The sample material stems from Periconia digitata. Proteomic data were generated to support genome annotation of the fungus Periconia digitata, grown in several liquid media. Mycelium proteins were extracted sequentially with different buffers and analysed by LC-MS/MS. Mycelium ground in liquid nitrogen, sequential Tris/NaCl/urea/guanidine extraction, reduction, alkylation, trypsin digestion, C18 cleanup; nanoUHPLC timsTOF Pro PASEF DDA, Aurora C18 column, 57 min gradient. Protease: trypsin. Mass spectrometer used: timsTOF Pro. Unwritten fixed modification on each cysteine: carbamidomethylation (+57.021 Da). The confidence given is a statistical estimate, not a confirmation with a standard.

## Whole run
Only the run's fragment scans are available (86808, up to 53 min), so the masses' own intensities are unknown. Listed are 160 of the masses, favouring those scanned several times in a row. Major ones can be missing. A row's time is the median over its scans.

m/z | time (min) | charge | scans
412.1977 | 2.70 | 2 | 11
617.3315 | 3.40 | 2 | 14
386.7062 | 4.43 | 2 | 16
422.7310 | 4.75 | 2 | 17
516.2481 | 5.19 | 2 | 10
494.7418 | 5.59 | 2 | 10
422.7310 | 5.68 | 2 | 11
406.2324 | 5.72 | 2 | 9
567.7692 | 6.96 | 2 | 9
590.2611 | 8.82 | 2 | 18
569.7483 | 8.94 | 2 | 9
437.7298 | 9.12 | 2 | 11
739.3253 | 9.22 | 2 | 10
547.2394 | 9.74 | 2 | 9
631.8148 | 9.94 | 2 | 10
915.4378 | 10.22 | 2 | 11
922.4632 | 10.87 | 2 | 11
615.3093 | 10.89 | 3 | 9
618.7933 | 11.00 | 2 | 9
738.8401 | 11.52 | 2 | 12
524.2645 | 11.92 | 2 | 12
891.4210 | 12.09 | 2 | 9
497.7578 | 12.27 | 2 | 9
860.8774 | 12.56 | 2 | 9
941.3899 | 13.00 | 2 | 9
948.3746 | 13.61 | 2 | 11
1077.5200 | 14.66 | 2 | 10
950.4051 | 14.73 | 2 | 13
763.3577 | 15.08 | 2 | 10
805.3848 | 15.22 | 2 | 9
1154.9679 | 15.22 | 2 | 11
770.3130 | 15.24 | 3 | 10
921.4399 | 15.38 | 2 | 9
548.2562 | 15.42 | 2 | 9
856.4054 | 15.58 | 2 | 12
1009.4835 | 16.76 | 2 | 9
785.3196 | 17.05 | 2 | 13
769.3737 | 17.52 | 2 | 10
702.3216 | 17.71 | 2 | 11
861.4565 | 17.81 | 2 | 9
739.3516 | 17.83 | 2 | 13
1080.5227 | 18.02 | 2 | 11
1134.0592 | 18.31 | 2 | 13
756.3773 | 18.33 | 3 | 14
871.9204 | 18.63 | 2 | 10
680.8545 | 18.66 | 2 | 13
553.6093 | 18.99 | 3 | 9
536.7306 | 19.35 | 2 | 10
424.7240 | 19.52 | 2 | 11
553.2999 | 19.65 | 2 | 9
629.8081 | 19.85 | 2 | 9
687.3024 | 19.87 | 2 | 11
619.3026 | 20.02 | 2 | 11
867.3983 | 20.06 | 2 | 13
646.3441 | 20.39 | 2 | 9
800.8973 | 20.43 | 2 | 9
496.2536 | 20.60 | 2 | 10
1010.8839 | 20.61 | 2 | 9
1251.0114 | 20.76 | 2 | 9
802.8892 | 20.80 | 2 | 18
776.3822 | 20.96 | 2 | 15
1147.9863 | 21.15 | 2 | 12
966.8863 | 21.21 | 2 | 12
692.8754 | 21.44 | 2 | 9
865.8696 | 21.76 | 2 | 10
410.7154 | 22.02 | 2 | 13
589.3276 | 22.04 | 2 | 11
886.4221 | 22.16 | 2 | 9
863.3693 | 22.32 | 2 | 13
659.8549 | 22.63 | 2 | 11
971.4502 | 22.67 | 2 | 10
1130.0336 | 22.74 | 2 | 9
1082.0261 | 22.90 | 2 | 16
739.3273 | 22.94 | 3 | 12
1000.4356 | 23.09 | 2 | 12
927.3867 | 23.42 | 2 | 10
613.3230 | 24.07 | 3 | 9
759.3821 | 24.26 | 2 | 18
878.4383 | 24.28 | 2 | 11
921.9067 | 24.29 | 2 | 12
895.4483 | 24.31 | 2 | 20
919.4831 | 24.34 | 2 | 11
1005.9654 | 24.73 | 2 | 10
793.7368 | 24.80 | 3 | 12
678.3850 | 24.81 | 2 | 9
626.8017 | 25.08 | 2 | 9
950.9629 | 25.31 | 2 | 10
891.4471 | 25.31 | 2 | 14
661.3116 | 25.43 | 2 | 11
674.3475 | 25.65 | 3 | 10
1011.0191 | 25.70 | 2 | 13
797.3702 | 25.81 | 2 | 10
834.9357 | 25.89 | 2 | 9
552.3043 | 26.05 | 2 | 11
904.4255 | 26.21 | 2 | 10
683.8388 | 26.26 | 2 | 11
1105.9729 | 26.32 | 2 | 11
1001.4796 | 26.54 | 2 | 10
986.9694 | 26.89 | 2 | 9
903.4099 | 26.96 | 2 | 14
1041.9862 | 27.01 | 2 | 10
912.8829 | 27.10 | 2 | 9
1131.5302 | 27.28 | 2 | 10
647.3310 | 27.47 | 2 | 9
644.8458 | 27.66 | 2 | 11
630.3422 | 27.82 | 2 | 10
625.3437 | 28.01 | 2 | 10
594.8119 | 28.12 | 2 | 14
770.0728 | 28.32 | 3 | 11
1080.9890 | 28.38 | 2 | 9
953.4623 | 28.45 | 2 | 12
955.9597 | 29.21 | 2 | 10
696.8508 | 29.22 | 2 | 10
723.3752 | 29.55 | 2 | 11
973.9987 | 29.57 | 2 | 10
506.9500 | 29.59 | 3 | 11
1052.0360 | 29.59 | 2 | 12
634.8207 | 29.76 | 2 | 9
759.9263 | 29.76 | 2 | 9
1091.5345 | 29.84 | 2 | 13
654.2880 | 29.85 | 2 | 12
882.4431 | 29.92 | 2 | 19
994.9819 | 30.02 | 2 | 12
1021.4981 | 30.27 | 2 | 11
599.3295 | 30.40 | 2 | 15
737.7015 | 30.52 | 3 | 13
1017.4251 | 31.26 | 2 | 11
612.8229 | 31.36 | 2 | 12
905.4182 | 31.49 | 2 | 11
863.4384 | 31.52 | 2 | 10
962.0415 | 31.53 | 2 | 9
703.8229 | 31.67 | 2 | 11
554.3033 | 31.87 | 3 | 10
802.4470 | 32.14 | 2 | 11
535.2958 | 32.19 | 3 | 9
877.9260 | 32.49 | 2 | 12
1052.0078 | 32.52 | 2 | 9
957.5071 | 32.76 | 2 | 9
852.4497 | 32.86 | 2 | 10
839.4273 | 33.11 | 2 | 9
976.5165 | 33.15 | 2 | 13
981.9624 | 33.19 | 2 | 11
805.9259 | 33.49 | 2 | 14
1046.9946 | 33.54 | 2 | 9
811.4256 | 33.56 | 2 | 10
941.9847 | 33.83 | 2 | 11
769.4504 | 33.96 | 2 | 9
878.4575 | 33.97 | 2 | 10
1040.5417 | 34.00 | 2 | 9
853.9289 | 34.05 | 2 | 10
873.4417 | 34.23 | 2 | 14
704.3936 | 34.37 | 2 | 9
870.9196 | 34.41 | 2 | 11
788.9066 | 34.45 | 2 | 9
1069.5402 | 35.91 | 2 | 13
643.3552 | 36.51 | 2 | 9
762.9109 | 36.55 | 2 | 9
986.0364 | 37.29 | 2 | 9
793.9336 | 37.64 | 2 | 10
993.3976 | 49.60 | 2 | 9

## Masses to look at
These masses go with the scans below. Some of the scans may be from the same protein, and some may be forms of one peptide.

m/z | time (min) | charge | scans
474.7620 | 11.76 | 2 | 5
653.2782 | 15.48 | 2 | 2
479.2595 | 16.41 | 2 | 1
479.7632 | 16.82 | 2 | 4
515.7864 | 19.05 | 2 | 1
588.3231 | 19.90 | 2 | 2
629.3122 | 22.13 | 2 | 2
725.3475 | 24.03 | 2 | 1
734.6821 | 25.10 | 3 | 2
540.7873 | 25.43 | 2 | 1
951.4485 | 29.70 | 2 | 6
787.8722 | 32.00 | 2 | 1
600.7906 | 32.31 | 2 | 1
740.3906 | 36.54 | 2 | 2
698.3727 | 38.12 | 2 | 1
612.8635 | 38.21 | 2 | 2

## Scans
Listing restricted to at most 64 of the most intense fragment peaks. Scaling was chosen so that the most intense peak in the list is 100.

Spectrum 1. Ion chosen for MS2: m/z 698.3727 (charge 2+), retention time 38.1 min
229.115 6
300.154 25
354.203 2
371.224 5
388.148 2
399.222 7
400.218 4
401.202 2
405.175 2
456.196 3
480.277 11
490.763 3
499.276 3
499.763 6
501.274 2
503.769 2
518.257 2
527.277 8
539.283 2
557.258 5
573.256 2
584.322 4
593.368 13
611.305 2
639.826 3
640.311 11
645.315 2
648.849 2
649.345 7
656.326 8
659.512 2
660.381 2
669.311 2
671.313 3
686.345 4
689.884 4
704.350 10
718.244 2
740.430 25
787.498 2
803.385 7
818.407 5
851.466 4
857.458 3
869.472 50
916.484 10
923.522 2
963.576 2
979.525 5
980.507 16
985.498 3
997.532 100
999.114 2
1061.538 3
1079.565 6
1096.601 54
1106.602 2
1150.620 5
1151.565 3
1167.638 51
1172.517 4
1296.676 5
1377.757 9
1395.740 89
Peak annotations:
480.277 → y4
593.368 → y5
740.430 → y6
869.472 → y7
997.532 → y8
499.276 → y8^2
1096.601 → y9
1167.638 → y10
584.322 → y10^2
1296.676 → y11
648.849 → y11^2
229.115 → b2
300.154 → b3
399.222 → b4
527.277 → b5
656.326 → b6
803.385 → b7
916.484 → b8
851.466 → y7-18
979.525 → y8-18
980.507 → y8-17
490.763 → y8-17^2
1079.565 → y9-17
1150.620 → y10-17
985.498 → b9-18
1395.740 → parent
405.175 → QEF internal
518.257 → QEFI internal
What it could be:
1. VEAVQEFISVFK [firm]

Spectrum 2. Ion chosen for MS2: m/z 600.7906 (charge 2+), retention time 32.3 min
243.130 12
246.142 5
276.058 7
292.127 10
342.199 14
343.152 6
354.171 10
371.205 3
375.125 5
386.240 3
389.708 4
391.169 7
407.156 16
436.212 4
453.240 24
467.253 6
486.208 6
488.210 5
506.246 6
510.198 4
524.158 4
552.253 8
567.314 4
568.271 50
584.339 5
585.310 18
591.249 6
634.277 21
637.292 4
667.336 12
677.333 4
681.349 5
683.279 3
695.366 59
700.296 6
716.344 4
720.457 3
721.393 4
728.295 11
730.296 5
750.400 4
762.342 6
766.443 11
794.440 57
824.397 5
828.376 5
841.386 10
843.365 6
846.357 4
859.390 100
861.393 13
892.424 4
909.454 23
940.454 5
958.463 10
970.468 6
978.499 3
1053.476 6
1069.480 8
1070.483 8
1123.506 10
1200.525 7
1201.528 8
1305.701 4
Peak annotations:
292.127 → y2
407.156 → y3
634.277 → y5
762.342 → y6
859.390 → y7
958.463 → y8
243.130 → b2
342.199 → b3
567.314 → b5
695.366 → b6
794.440 → b7
909.454 → b8
1069.480 → b9
488.210 → y4-18
841.386 → y7-18
940.454 → y8-18
1070.483 → y9-17
892.424 → b8-17
766.443 → a7
354.171 → PQQ internal
453.240 → VPQQ internal
568.271 → PQQVD internal
728.295 → PQQVDC internal
What it could be:
1. IEVPQQVDCL [firm]

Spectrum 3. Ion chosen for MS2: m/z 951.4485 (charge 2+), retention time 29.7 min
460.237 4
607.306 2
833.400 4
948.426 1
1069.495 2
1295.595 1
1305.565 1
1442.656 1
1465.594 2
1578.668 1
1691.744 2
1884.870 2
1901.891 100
Peak annotations:
460.237 → y4
607.306 → y5
833.400 → y7
948.426 → y8
1305.565 → y11
1465.594 → y12
1578.668 → y13
1691.744 → y14
1069.495 → b9
1295.595 → b11
1442.656 → b12
1901.891 → parent
What it could be:
1. PIIICNQDDPEFPTDK [firm]

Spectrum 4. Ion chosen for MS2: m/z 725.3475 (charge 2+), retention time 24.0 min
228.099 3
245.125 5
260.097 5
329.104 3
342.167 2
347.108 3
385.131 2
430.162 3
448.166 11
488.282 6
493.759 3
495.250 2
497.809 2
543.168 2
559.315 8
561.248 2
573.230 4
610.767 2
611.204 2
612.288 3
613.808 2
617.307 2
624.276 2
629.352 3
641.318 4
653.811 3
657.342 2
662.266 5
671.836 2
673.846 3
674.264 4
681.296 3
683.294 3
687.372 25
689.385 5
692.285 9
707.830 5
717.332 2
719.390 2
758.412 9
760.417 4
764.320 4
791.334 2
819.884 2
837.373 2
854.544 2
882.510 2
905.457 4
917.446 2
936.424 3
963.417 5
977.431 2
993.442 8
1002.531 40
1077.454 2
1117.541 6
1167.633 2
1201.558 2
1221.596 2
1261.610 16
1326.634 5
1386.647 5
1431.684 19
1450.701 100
Peak annotations:
488.282 → y4
559.315 → y5
687.372 → y6
758.412 → y7
1002.531 → y9
1261.610 → y12
448.166 → b5
692.285 → b7
228.099 → b3-18
What it could be:
1. TSGSDPFAQAAIER [good]

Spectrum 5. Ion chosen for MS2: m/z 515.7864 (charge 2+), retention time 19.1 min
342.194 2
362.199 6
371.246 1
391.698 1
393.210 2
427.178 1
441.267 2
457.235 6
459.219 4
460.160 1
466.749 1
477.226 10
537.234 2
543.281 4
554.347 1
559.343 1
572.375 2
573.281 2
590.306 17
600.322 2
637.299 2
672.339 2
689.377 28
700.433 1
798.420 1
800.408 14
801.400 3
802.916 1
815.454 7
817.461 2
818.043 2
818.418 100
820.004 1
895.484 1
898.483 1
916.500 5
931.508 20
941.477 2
Peak annotations:
362.199 → y3
477.226 → y4
590.306 → y5
689.377 → y6
818.418 → y7
931.508 → y8
342.194 → b3
441.267 → b4
554.347 → b5
459.219 → y4-18
573.281 → y5-17
800.408 → y7-18
801.400 → y7-17
What it could be:
1. VIEVLDSQK [firm]
Looks chimeric with: ITDQIAQLK, charge 2, m/z 515.29; its peaks: y5 572.375, y6 700.433, y7 815.454, y8 916.500

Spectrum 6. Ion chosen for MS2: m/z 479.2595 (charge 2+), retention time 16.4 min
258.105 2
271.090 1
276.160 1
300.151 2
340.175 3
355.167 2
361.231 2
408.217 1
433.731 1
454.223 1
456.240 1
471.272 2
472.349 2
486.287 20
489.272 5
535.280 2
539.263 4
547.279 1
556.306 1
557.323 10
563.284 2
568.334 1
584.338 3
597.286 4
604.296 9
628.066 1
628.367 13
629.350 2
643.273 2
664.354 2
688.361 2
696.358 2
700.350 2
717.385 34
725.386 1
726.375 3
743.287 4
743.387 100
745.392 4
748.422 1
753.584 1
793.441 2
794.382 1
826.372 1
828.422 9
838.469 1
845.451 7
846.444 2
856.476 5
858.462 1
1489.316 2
Peak annotations:
276.160 → y2
486.287 → y4
557.323 → y5
628.367 → y6
743.387 → y7
856.476 → y8
725.386 → y7-18
726.375 → y7-17
838.469 → y8-18
454.223 → b5-18
664.354 → b7-18
258.105 → DAA internal
What it could be:
1. TLDAAPLEK [firm]

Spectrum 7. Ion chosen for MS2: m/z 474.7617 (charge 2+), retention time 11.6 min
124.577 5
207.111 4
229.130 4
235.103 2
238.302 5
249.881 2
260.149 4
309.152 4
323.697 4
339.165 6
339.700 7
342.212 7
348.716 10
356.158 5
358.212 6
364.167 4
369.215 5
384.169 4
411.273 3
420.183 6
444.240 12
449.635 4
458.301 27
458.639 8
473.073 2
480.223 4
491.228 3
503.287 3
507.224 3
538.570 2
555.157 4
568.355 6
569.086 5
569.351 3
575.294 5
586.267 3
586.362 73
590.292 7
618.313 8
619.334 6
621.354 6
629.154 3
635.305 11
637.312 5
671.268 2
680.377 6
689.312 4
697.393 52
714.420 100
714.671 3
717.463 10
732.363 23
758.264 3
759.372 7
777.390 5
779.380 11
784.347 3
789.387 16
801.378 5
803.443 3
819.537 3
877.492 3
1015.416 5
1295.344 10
Peak annotations:
458.301 → y4
586.362 → y5
714.420 → y6
877.492 → y7
235.103 → b2
491.228 → b4
590.292 → b5
229.130 → y2-17
342.212 → y3-17
569.351 → y5-17
697.393 → y6-17
207.111 → a2
420.183 → YQQ internal
What it could be:
1. AYQQVIAR [firm]

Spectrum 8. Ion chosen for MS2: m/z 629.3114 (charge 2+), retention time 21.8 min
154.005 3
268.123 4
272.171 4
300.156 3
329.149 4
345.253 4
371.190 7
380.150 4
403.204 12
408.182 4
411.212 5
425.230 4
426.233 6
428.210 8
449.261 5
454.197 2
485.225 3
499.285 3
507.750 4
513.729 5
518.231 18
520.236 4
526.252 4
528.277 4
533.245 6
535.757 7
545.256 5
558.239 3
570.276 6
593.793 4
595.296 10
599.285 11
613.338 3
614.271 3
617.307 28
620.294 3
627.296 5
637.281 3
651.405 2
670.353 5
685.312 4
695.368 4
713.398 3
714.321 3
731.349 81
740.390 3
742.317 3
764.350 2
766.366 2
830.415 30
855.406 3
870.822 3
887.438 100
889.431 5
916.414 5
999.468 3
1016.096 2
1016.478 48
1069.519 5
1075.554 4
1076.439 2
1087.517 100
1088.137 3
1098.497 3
Peak annotations:
272.171 → y2
518.231 → y4
617.307 → y5
731.349 → y6
830.415 → y7
887.438 → y8
1016.478 → y9
1087.517 → y10
593.793 → y11^2
371.190 → b4
428.210 → b5
740.390 → b8
855.406 → b9
714.321 → y6-17
1069.519 → y10-18
300.156 → VAE internal
What it could be:
1. AVAEGVNVDMPR [firm]

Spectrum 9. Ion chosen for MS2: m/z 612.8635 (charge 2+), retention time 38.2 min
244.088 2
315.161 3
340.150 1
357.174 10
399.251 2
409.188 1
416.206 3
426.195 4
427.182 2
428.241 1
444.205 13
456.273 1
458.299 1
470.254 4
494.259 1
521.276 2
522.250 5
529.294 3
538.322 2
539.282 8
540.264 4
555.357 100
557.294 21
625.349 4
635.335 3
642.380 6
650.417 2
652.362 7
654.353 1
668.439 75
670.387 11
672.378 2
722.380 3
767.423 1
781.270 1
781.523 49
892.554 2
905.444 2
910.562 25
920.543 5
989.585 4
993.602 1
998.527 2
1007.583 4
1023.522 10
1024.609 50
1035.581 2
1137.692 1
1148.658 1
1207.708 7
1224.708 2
Peak annotations:
458.299 → y4
555.357 → y5
668.439 → y6
781.523 → y7
910.562 → y8
1024.609 → y9
1137.692 → y10
315.161 → b3
444.205 → b4
557.294 → b5
767.423 → b7
993.602 → b9
892.554 → y8-18
1007.583 → y9-17
426.195 → b4-18
427.182 → b4-17
539.282 → b5-18
540.264 → b5-17
652.362 → b6-18
529.294 → a5
357.174 → INE internal
470.254 → INEL internal
What it could be:
1. SINELLPLLGR [firm]

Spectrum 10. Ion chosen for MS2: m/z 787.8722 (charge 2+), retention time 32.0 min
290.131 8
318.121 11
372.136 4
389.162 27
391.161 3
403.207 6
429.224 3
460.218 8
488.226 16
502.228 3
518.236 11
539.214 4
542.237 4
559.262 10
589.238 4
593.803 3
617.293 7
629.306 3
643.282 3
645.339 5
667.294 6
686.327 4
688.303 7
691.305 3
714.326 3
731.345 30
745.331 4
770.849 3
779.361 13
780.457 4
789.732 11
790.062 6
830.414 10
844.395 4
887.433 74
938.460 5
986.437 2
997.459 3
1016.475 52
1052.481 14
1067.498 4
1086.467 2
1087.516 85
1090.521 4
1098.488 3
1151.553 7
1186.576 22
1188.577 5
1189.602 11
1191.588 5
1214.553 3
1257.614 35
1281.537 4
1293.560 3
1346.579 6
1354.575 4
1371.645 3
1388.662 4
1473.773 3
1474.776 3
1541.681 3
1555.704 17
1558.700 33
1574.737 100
Compared with scan 8, this peptide measures about 317.12 Da heavier. Recurring here: that scan's y4, y5, y6, y7, y8, y9, y10 and y11^2. Moved by the same mass: that scan's b4 to 688.303 (b6 here), b5 to 745.331 (b7 here).
Peak annotations:
403.207 → y3
518.236 → y4
617.293 → y5
731.345 → y6
830.414 → y7
887.433 → y8
1016.475 → y9
1087.516 → y10
1186.576 → y11
593.803 → y11^2
1257.614 → y12
629.306 → y12^2
1388.662 → y13
318.121 → b2
389.162 → b3
488.226 → b4
559.262 → b5
688.303 → b6
745.331 → b7
844.395 → b8
714.326 → y6-17
1371.645 → y13-17
686.327 → y13-17^2
290.131 → a2
779.361 → parent-17^2
1574.737 → parent
What it could be:
1. WMAVAEGVNVDMPR [firm]

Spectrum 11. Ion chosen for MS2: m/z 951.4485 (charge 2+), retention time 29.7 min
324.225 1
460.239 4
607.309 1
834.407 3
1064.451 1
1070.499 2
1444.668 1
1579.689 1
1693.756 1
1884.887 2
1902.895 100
Peak annotations:
460.239 → y4
607.309 → y5
324.225 → b3
What it could be:
1. PIIICNQDDPEFPTDK [tentative]

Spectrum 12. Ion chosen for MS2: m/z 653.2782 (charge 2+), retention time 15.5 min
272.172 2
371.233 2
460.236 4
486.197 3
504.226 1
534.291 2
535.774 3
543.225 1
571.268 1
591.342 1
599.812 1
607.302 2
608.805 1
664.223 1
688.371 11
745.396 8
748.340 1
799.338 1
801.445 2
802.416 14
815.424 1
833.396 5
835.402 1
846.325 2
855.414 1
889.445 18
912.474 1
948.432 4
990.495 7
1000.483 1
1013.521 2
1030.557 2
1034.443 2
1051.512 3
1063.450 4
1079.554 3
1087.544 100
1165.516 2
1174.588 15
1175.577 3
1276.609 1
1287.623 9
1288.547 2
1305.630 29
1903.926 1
Compared with scan 3, the neutral mass is about 596.34 Da lighter. Recurring here: that scan's y4, y5, y7 and y8. Moved by the same mass: scan 3's b12 to 846.325 (b7 here).
Peak annotations:
460.236 → y4
607.302 → y5
833.396 → y7
948.432 → y8
1063.450 → y9
846.325 → b7
What it could be:
1. NQDDPEFPTDK [good]

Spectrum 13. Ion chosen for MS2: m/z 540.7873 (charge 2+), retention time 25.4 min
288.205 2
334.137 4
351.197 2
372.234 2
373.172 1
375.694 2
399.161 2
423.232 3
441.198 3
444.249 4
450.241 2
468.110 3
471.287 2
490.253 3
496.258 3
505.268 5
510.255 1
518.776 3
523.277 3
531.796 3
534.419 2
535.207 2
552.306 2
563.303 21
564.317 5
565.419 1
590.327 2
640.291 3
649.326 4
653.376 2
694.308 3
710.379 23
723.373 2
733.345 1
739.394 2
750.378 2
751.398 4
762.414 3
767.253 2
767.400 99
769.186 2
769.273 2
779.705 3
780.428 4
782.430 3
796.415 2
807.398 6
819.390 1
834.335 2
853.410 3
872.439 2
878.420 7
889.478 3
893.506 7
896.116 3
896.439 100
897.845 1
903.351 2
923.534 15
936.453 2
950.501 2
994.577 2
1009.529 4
Peak annotations:
288.205 → y2
710.379 → y6
767.400 → y7
896.439 → y8
1009.529 → y9
505.268 → y9^2
444.249 → y4-18
750.378 → y7-17
375.694 → y7-17^2
496.258 → y9-18^2
334.137 → EGF internal
What it could be:
1. ALEGFTSSLR [good]

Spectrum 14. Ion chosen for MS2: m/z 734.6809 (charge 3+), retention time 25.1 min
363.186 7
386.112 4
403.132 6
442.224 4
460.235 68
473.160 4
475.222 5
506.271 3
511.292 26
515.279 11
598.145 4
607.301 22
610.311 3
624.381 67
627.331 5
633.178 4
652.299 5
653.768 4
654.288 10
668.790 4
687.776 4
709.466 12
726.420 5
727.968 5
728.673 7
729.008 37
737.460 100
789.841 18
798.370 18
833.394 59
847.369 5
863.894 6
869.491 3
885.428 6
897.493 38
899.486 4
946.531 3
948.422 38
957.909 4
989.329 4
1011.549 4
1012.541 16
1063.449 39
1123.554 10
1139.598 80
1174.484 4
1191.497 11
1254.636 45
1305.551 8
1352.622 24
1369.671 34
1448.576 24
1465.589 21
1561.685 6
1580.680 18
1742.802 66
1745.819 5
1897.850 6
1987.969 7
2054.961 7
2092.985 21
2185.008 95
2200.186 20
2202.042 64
Against scan 3, the neutral mass is about 300.14 Da heavier. Shared peaks include that scan's y4, y5, y7, y8, y11 and y12. Moved by the same mass: scan 3's b12 to 1742.802 (b15 here).
Peak annotations:
363.186 → y3
460.235 → y4
607.301 → y5
833.394 → y7
948.422 → y8
1063.449 → y9
1191.497 → y10
1305.551 → y11
1465.589 → y12
789.841 → y13^2
511.292 → b5
624.381 → b6
737.460 → b7
897.493 → b8
1011.549 → b9
506.271 → b9^2
1139.598 → b10
1254.636 → b11
1369.671 → b12
798.370 → b14^2
1742.802 → b15
442.224 → y4-18
1174.484 → y10-17
1448.576 → y12-17
1352.622 → b12-17
709.466 → a7
869.491 → a8
728.673 → parent-18^3
729.008 → parent-17^3
2202.042 → parent
473.160 → NQDD internal
What it could be:
1. SGRPIIICNQDDPEFPTDK [firm]

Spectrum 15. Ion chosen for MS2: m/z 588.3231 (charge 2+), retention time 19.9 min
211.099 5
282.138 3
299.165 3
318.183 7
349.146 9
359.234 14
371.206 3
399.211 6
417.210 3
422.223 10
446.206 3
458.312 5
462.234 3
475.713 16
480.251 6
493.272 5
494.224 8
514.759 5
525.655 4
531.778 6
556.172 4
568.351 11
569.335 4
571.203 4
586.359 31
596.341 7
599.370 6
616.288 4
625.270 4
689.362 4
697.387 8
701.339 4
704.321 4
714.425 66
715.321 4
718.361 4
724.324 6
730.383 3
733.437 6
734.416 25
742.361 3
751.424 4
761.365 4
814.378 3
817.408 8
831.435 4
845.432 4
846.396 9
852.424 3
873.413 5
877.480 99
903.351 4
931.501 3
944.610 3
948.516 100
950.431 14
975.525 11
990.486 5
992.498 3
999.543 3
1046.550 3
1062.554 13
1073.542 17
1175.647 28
Relative to scan 7, the neutral mass is about 227.12 Da heavier. Shared peaks include scan 7's y4, y5, y6 and y7. Moved by the same mass: that scan's b2 to 462.234 (b4 here), b4 to 718.361 (b6 here), b5 to 817.408 (b7 here).
Peak annotations:
359.234 → y3
458.312 → y4
586.359 → y5
714.425 → y6
877.480 → y7
948.516 → y8
1062.554 → y9
531.778 → y9^2
299.165 → b3
462.234 → b4
718.361 → b6
817.408 → b7
569.335 → y5-17
697.387 → y6-17
931.501 → y8-17
282.138 → b3-17
701.339 → b6-17
1175.647 → parent
349.146 → NAY internal
What it could be:
1. LNAYQQVIAR [firm]

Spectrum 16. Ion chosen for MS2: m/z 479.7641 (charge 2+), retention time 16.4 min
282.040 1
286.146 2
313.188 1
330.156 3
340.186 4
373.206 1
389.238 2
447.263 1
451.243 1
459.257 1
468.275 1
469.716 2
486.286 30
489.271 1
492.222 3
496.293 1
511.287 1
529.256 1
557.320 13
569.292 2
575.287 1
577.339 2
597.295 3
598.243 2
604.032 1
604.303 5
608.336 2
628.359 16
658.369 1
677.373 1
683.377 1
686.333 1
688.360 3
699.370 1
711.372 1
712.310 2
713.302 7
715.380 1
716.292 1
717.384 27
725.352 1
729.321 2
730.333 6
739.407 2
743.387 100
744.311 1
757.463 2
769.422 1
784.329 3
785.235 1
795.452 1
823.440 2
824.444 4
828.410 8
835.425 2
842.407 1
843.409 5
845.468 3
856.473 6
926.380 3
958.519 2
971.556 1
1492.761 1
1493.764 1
Peak annotations:
389.238 → y3
486.286 → y4
557.320 → y5
628.359 → y6
743.387 → y7
856.473 → y8
569.292 → b6
468.275 → y4-18
340.186 → PLE internal
What it could be:
1. TLDAAPLEK at M+1 [firm]

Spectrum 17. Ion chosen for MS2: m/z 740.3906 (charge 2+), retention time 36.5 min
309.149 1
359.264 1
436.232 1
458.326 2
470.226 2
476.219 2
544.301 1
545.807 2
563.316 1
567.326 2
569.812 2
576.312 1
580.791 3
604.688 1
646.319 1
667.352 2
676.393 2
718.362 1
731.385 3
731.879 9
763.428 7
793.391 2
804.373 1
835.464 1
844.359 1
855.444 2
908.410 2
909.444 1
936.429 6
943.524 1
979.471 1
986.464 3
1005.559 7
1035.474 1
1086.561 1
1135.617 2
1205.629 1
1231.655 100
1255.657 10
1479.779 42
Peak annotations:
1255.657 → y11
476.219 → b4
646.319 → b6
793.391 → b7
908.410 → b8
979.471 → b9
1205.629 → b11
667.352 → b12^2
731.385 → parent-18^2
731.879 → parent-17^2
1479.779 → parent
What it could be:
1. [-17.0265]-QLHNAVFDALIQK [good]

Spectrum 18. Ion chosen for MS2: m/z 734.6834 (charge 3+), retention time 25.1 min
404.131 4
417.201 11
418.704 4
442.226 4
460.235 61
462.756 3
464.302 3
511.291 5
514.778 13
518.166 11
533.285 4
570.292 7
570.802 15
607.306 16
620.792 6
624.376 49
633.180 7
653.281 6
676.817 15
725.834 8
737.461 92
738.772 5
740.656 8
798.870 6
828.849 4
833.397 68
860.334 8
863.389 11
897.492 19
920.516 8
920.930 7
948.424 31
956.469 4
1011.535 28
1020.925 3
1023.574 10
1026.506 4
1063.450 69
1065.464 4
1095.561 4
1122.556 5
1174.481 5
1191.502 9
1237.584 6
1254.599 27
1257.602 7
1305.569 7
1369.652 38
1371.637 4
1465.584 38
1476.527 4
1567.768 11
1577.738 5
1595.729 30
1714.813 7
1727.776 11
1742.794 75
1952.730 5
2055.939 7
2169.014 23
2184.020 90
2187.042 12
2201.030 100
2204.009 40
Same precursor as scan 14 and at about the same time. Recurring here: that scan's y4, y5, y7, y8, y9, y10, y11 and y12.
Peak annotations:
460.235 → y4
607.306 → y5
833.397 → y7
417.201 → y7^2
948.424 → y8
1063.450 → y9
1191.502 → y10
1305.569 → y11
653.281 → y11^2
1465.584 → y12
511.291 → b5
624.376 → b6
737.461 → b7
897.492 → b8
1011.535 → b9
570.292 → b10^2
1254.599 → b11
1369.652 → b12
1595.729 → b14
1742.794 → b15
2055.939 → b18
442.226 → y4-18
1174.481 → y10-17
1122.556 → b10-17
1237.584 → b11-17
676.817 → b12-17^2
1577.738 → b14-18
863.389 → b15-17^2
1714.813 → a15
518.166 → CNQD internal
What it could be:
1. SGRPIIICNQDDPEFPTDK [firm]

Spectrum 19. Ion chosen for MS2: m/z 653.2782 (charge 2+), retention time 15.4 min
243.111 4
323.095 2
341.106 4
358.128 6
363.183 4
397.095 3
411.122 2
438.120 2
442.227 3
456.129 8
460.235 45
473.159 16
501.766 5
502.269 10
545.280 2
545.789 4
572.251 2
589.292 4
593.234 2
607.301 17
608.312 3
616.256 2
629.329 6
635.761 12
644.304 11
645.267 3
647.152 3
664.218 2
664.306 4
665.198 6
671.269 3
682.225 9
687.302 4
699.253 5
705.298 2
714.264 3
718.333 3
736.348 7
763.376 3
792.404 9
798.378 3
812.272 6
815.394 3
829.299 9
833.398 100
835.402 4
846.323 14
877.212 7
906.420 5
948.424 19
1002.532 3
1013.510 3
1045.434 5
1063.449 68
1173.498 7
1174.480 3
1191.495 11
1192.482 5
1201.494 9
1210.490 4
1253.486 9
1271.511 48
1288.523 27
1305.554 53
The same precursor as scan 12 and at about the same time. Recurring here: that scan's b7, y4, y5, y7, y8 and y9.
Peak annotations:
363.183 → y3
460.235 → y4
607.301 → y5
736.348 → y6
833.398 → y7
948.424 → y8
1063.449 → y9
1191.495 → y10
243.111 → b2
358.128 → b3
473.159 → b4
699.253 → b6
846.323 → b7
442.227 → y4-18
589.292 → y5-18
718.333 → y6-18
815.394 → y7-18
1045.434 → y9-18
1173.498 → y10-18
1174.480 → y10-17
341.106 → b3-17
456.129 → b4-17
682.225 → b6-17
829.299 → b7-17
1305.554 → parent
What it could be:
1. NQDDPEFPTDK [firm]

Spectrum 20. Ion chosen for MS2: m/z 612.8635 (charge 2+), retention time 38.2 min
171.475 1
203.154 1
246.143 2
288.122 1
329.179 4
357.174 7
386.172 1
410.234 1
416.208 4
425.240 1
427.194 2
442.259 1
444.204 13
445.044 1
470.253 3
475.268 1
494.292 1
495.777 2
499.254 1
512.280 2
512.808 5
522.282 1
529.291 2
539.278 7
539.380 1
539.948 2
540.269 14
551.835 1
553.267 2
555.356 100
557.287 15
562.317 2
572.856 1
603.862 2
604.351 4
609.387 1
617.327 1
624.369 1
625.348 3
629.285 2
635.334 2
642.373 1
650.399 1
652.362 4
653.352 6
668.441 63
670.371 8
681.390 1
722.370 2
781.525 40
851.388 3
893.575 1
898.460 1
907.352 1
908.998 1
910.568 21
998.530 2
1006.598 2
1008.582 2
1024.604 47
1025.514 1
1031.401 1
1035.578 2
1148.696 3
Same precursor as scan 9 and at about the same time. The peaks in common include that scan's b4, b5, y5, y6, y7, y8 and y9.
Peak annotations:
555.356 → y5
668.441 → y6
781.525 → y7
910.568 → y8
1024.604 → y9
512.808 → y9^2
444.204 → b4
557.287 → b5
670.371 → b6
1006.598 → y9-18
539.278 → b5-18
540.269 → b5-17
652.362 → b6-18
653.352 → b6-17
416.208 → a4
529.291 → a5
642.373 → a6
603.862 → parent-18^2
604.351 → parent-17^2
357.174 → INE internal
470.253 → INEL internal
What it could be:
1. SINELLPLLGR [firm]

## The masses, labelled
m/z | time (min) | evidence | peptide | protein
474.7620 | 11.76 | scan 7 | AYQQVIAR | glutamine--fructose-6-phosphate transaminase (isomerizing) (A0A9W4UTY2)
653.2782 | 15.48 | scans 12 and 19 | NQDDPEFPTDK | glutamine--fructose-6-phosphate transaminase (isomerizing) (A0A9W4UTY2)
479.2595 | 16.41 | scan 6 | TLDAAPLEK | Uncharacterized protein (A0A9W4U4I7)
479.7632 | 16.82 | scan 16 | TLDAAPLEK at M+1 | Uncharacterized protein (A0A9W4U4I7)
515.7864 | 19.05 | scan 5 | VIEVLDSQK | Uncharacterized protein (A0A9W4U4I7)
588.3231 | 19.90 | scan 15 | LNAYQQVIAR | glutamine--fructose-6-phosphate transaminase (isomerizing) (A0A9W4UTY2)
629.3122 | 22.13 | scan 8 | AVAEGVNVDMPR | glutamine--fructose-6-phosphate transaminase (isomerizing) (A0A9W4UTY2)
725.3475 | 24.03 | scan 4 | TSGSDPFAQAAIER | Uncharacterized protein (A0A9W4UAG5)
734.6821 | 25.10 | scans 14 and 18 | SGRPIIICNQDDPEFPTDK | glutamine--fructose-6-phosphate transaminase (isomerizing) (A0A9W4UTY2)
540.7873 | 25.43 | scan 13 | ALEGFTSSLR | DUF1776-domain-containing protein (A0A9W4U3T9)
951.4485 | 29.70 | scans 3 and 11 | PIIICNQDDPEFPTDK | glutamine--fructose-6-phosphate transaminase (isomerizing) (A0A9W4UTY2)
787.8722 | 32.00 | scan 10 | WMAVAEGVNVDMPR | glutamine--fructose-6-phosphate transaminase (isomerizing) (A0A9W4UTY2)
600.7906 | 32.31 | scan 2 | IEVPQQVDCL | glutamine--fructose-6-phosphate transaminase (isomerizing) (A0A9W4UTY2)
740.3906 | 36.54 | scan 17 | [-17.0265]-QLHNAVFDALIQK | DUF1776-domain-containing protein (A0A9W4U3T9)
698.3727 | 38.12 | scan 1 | VEAVQEFISVFK | Uncharacterized protein (A0A9W4U4I7)
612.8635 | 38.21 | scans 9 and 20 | SINELLPLLGR | Uncharacterized protein (A0A9W4U4I7)

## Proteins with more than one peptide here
- Scans 1, 5, 6, 9, 16 and 20: 4 peptides of Uncharacterized protein (PDIGIT_LOCUS1236, A0A9W4U4I7). These scans cover residues 12-32 and 133-152 of its 163 residues.
- Scans 2, 3, 7, 8, 10, 12, 14, 15, 18 and 19: 8 peptides of glutamine--fructose-6-phosphate transaminase (isomerizing) (PDIGIT_LOCUS15211, A0A9W4UTY2). These scans cover residues 614-642, 646-655 and 670-683 of its 692 residues. Scan 11 may belong here too.
- Scans 13 and 17: 2 peptides of DUF1776-domain-containing protein (PDIGIT_LOCUS1761, A0A9W4U3T9). These scans cover residues 289-298 and 376-388 of its 452 residues.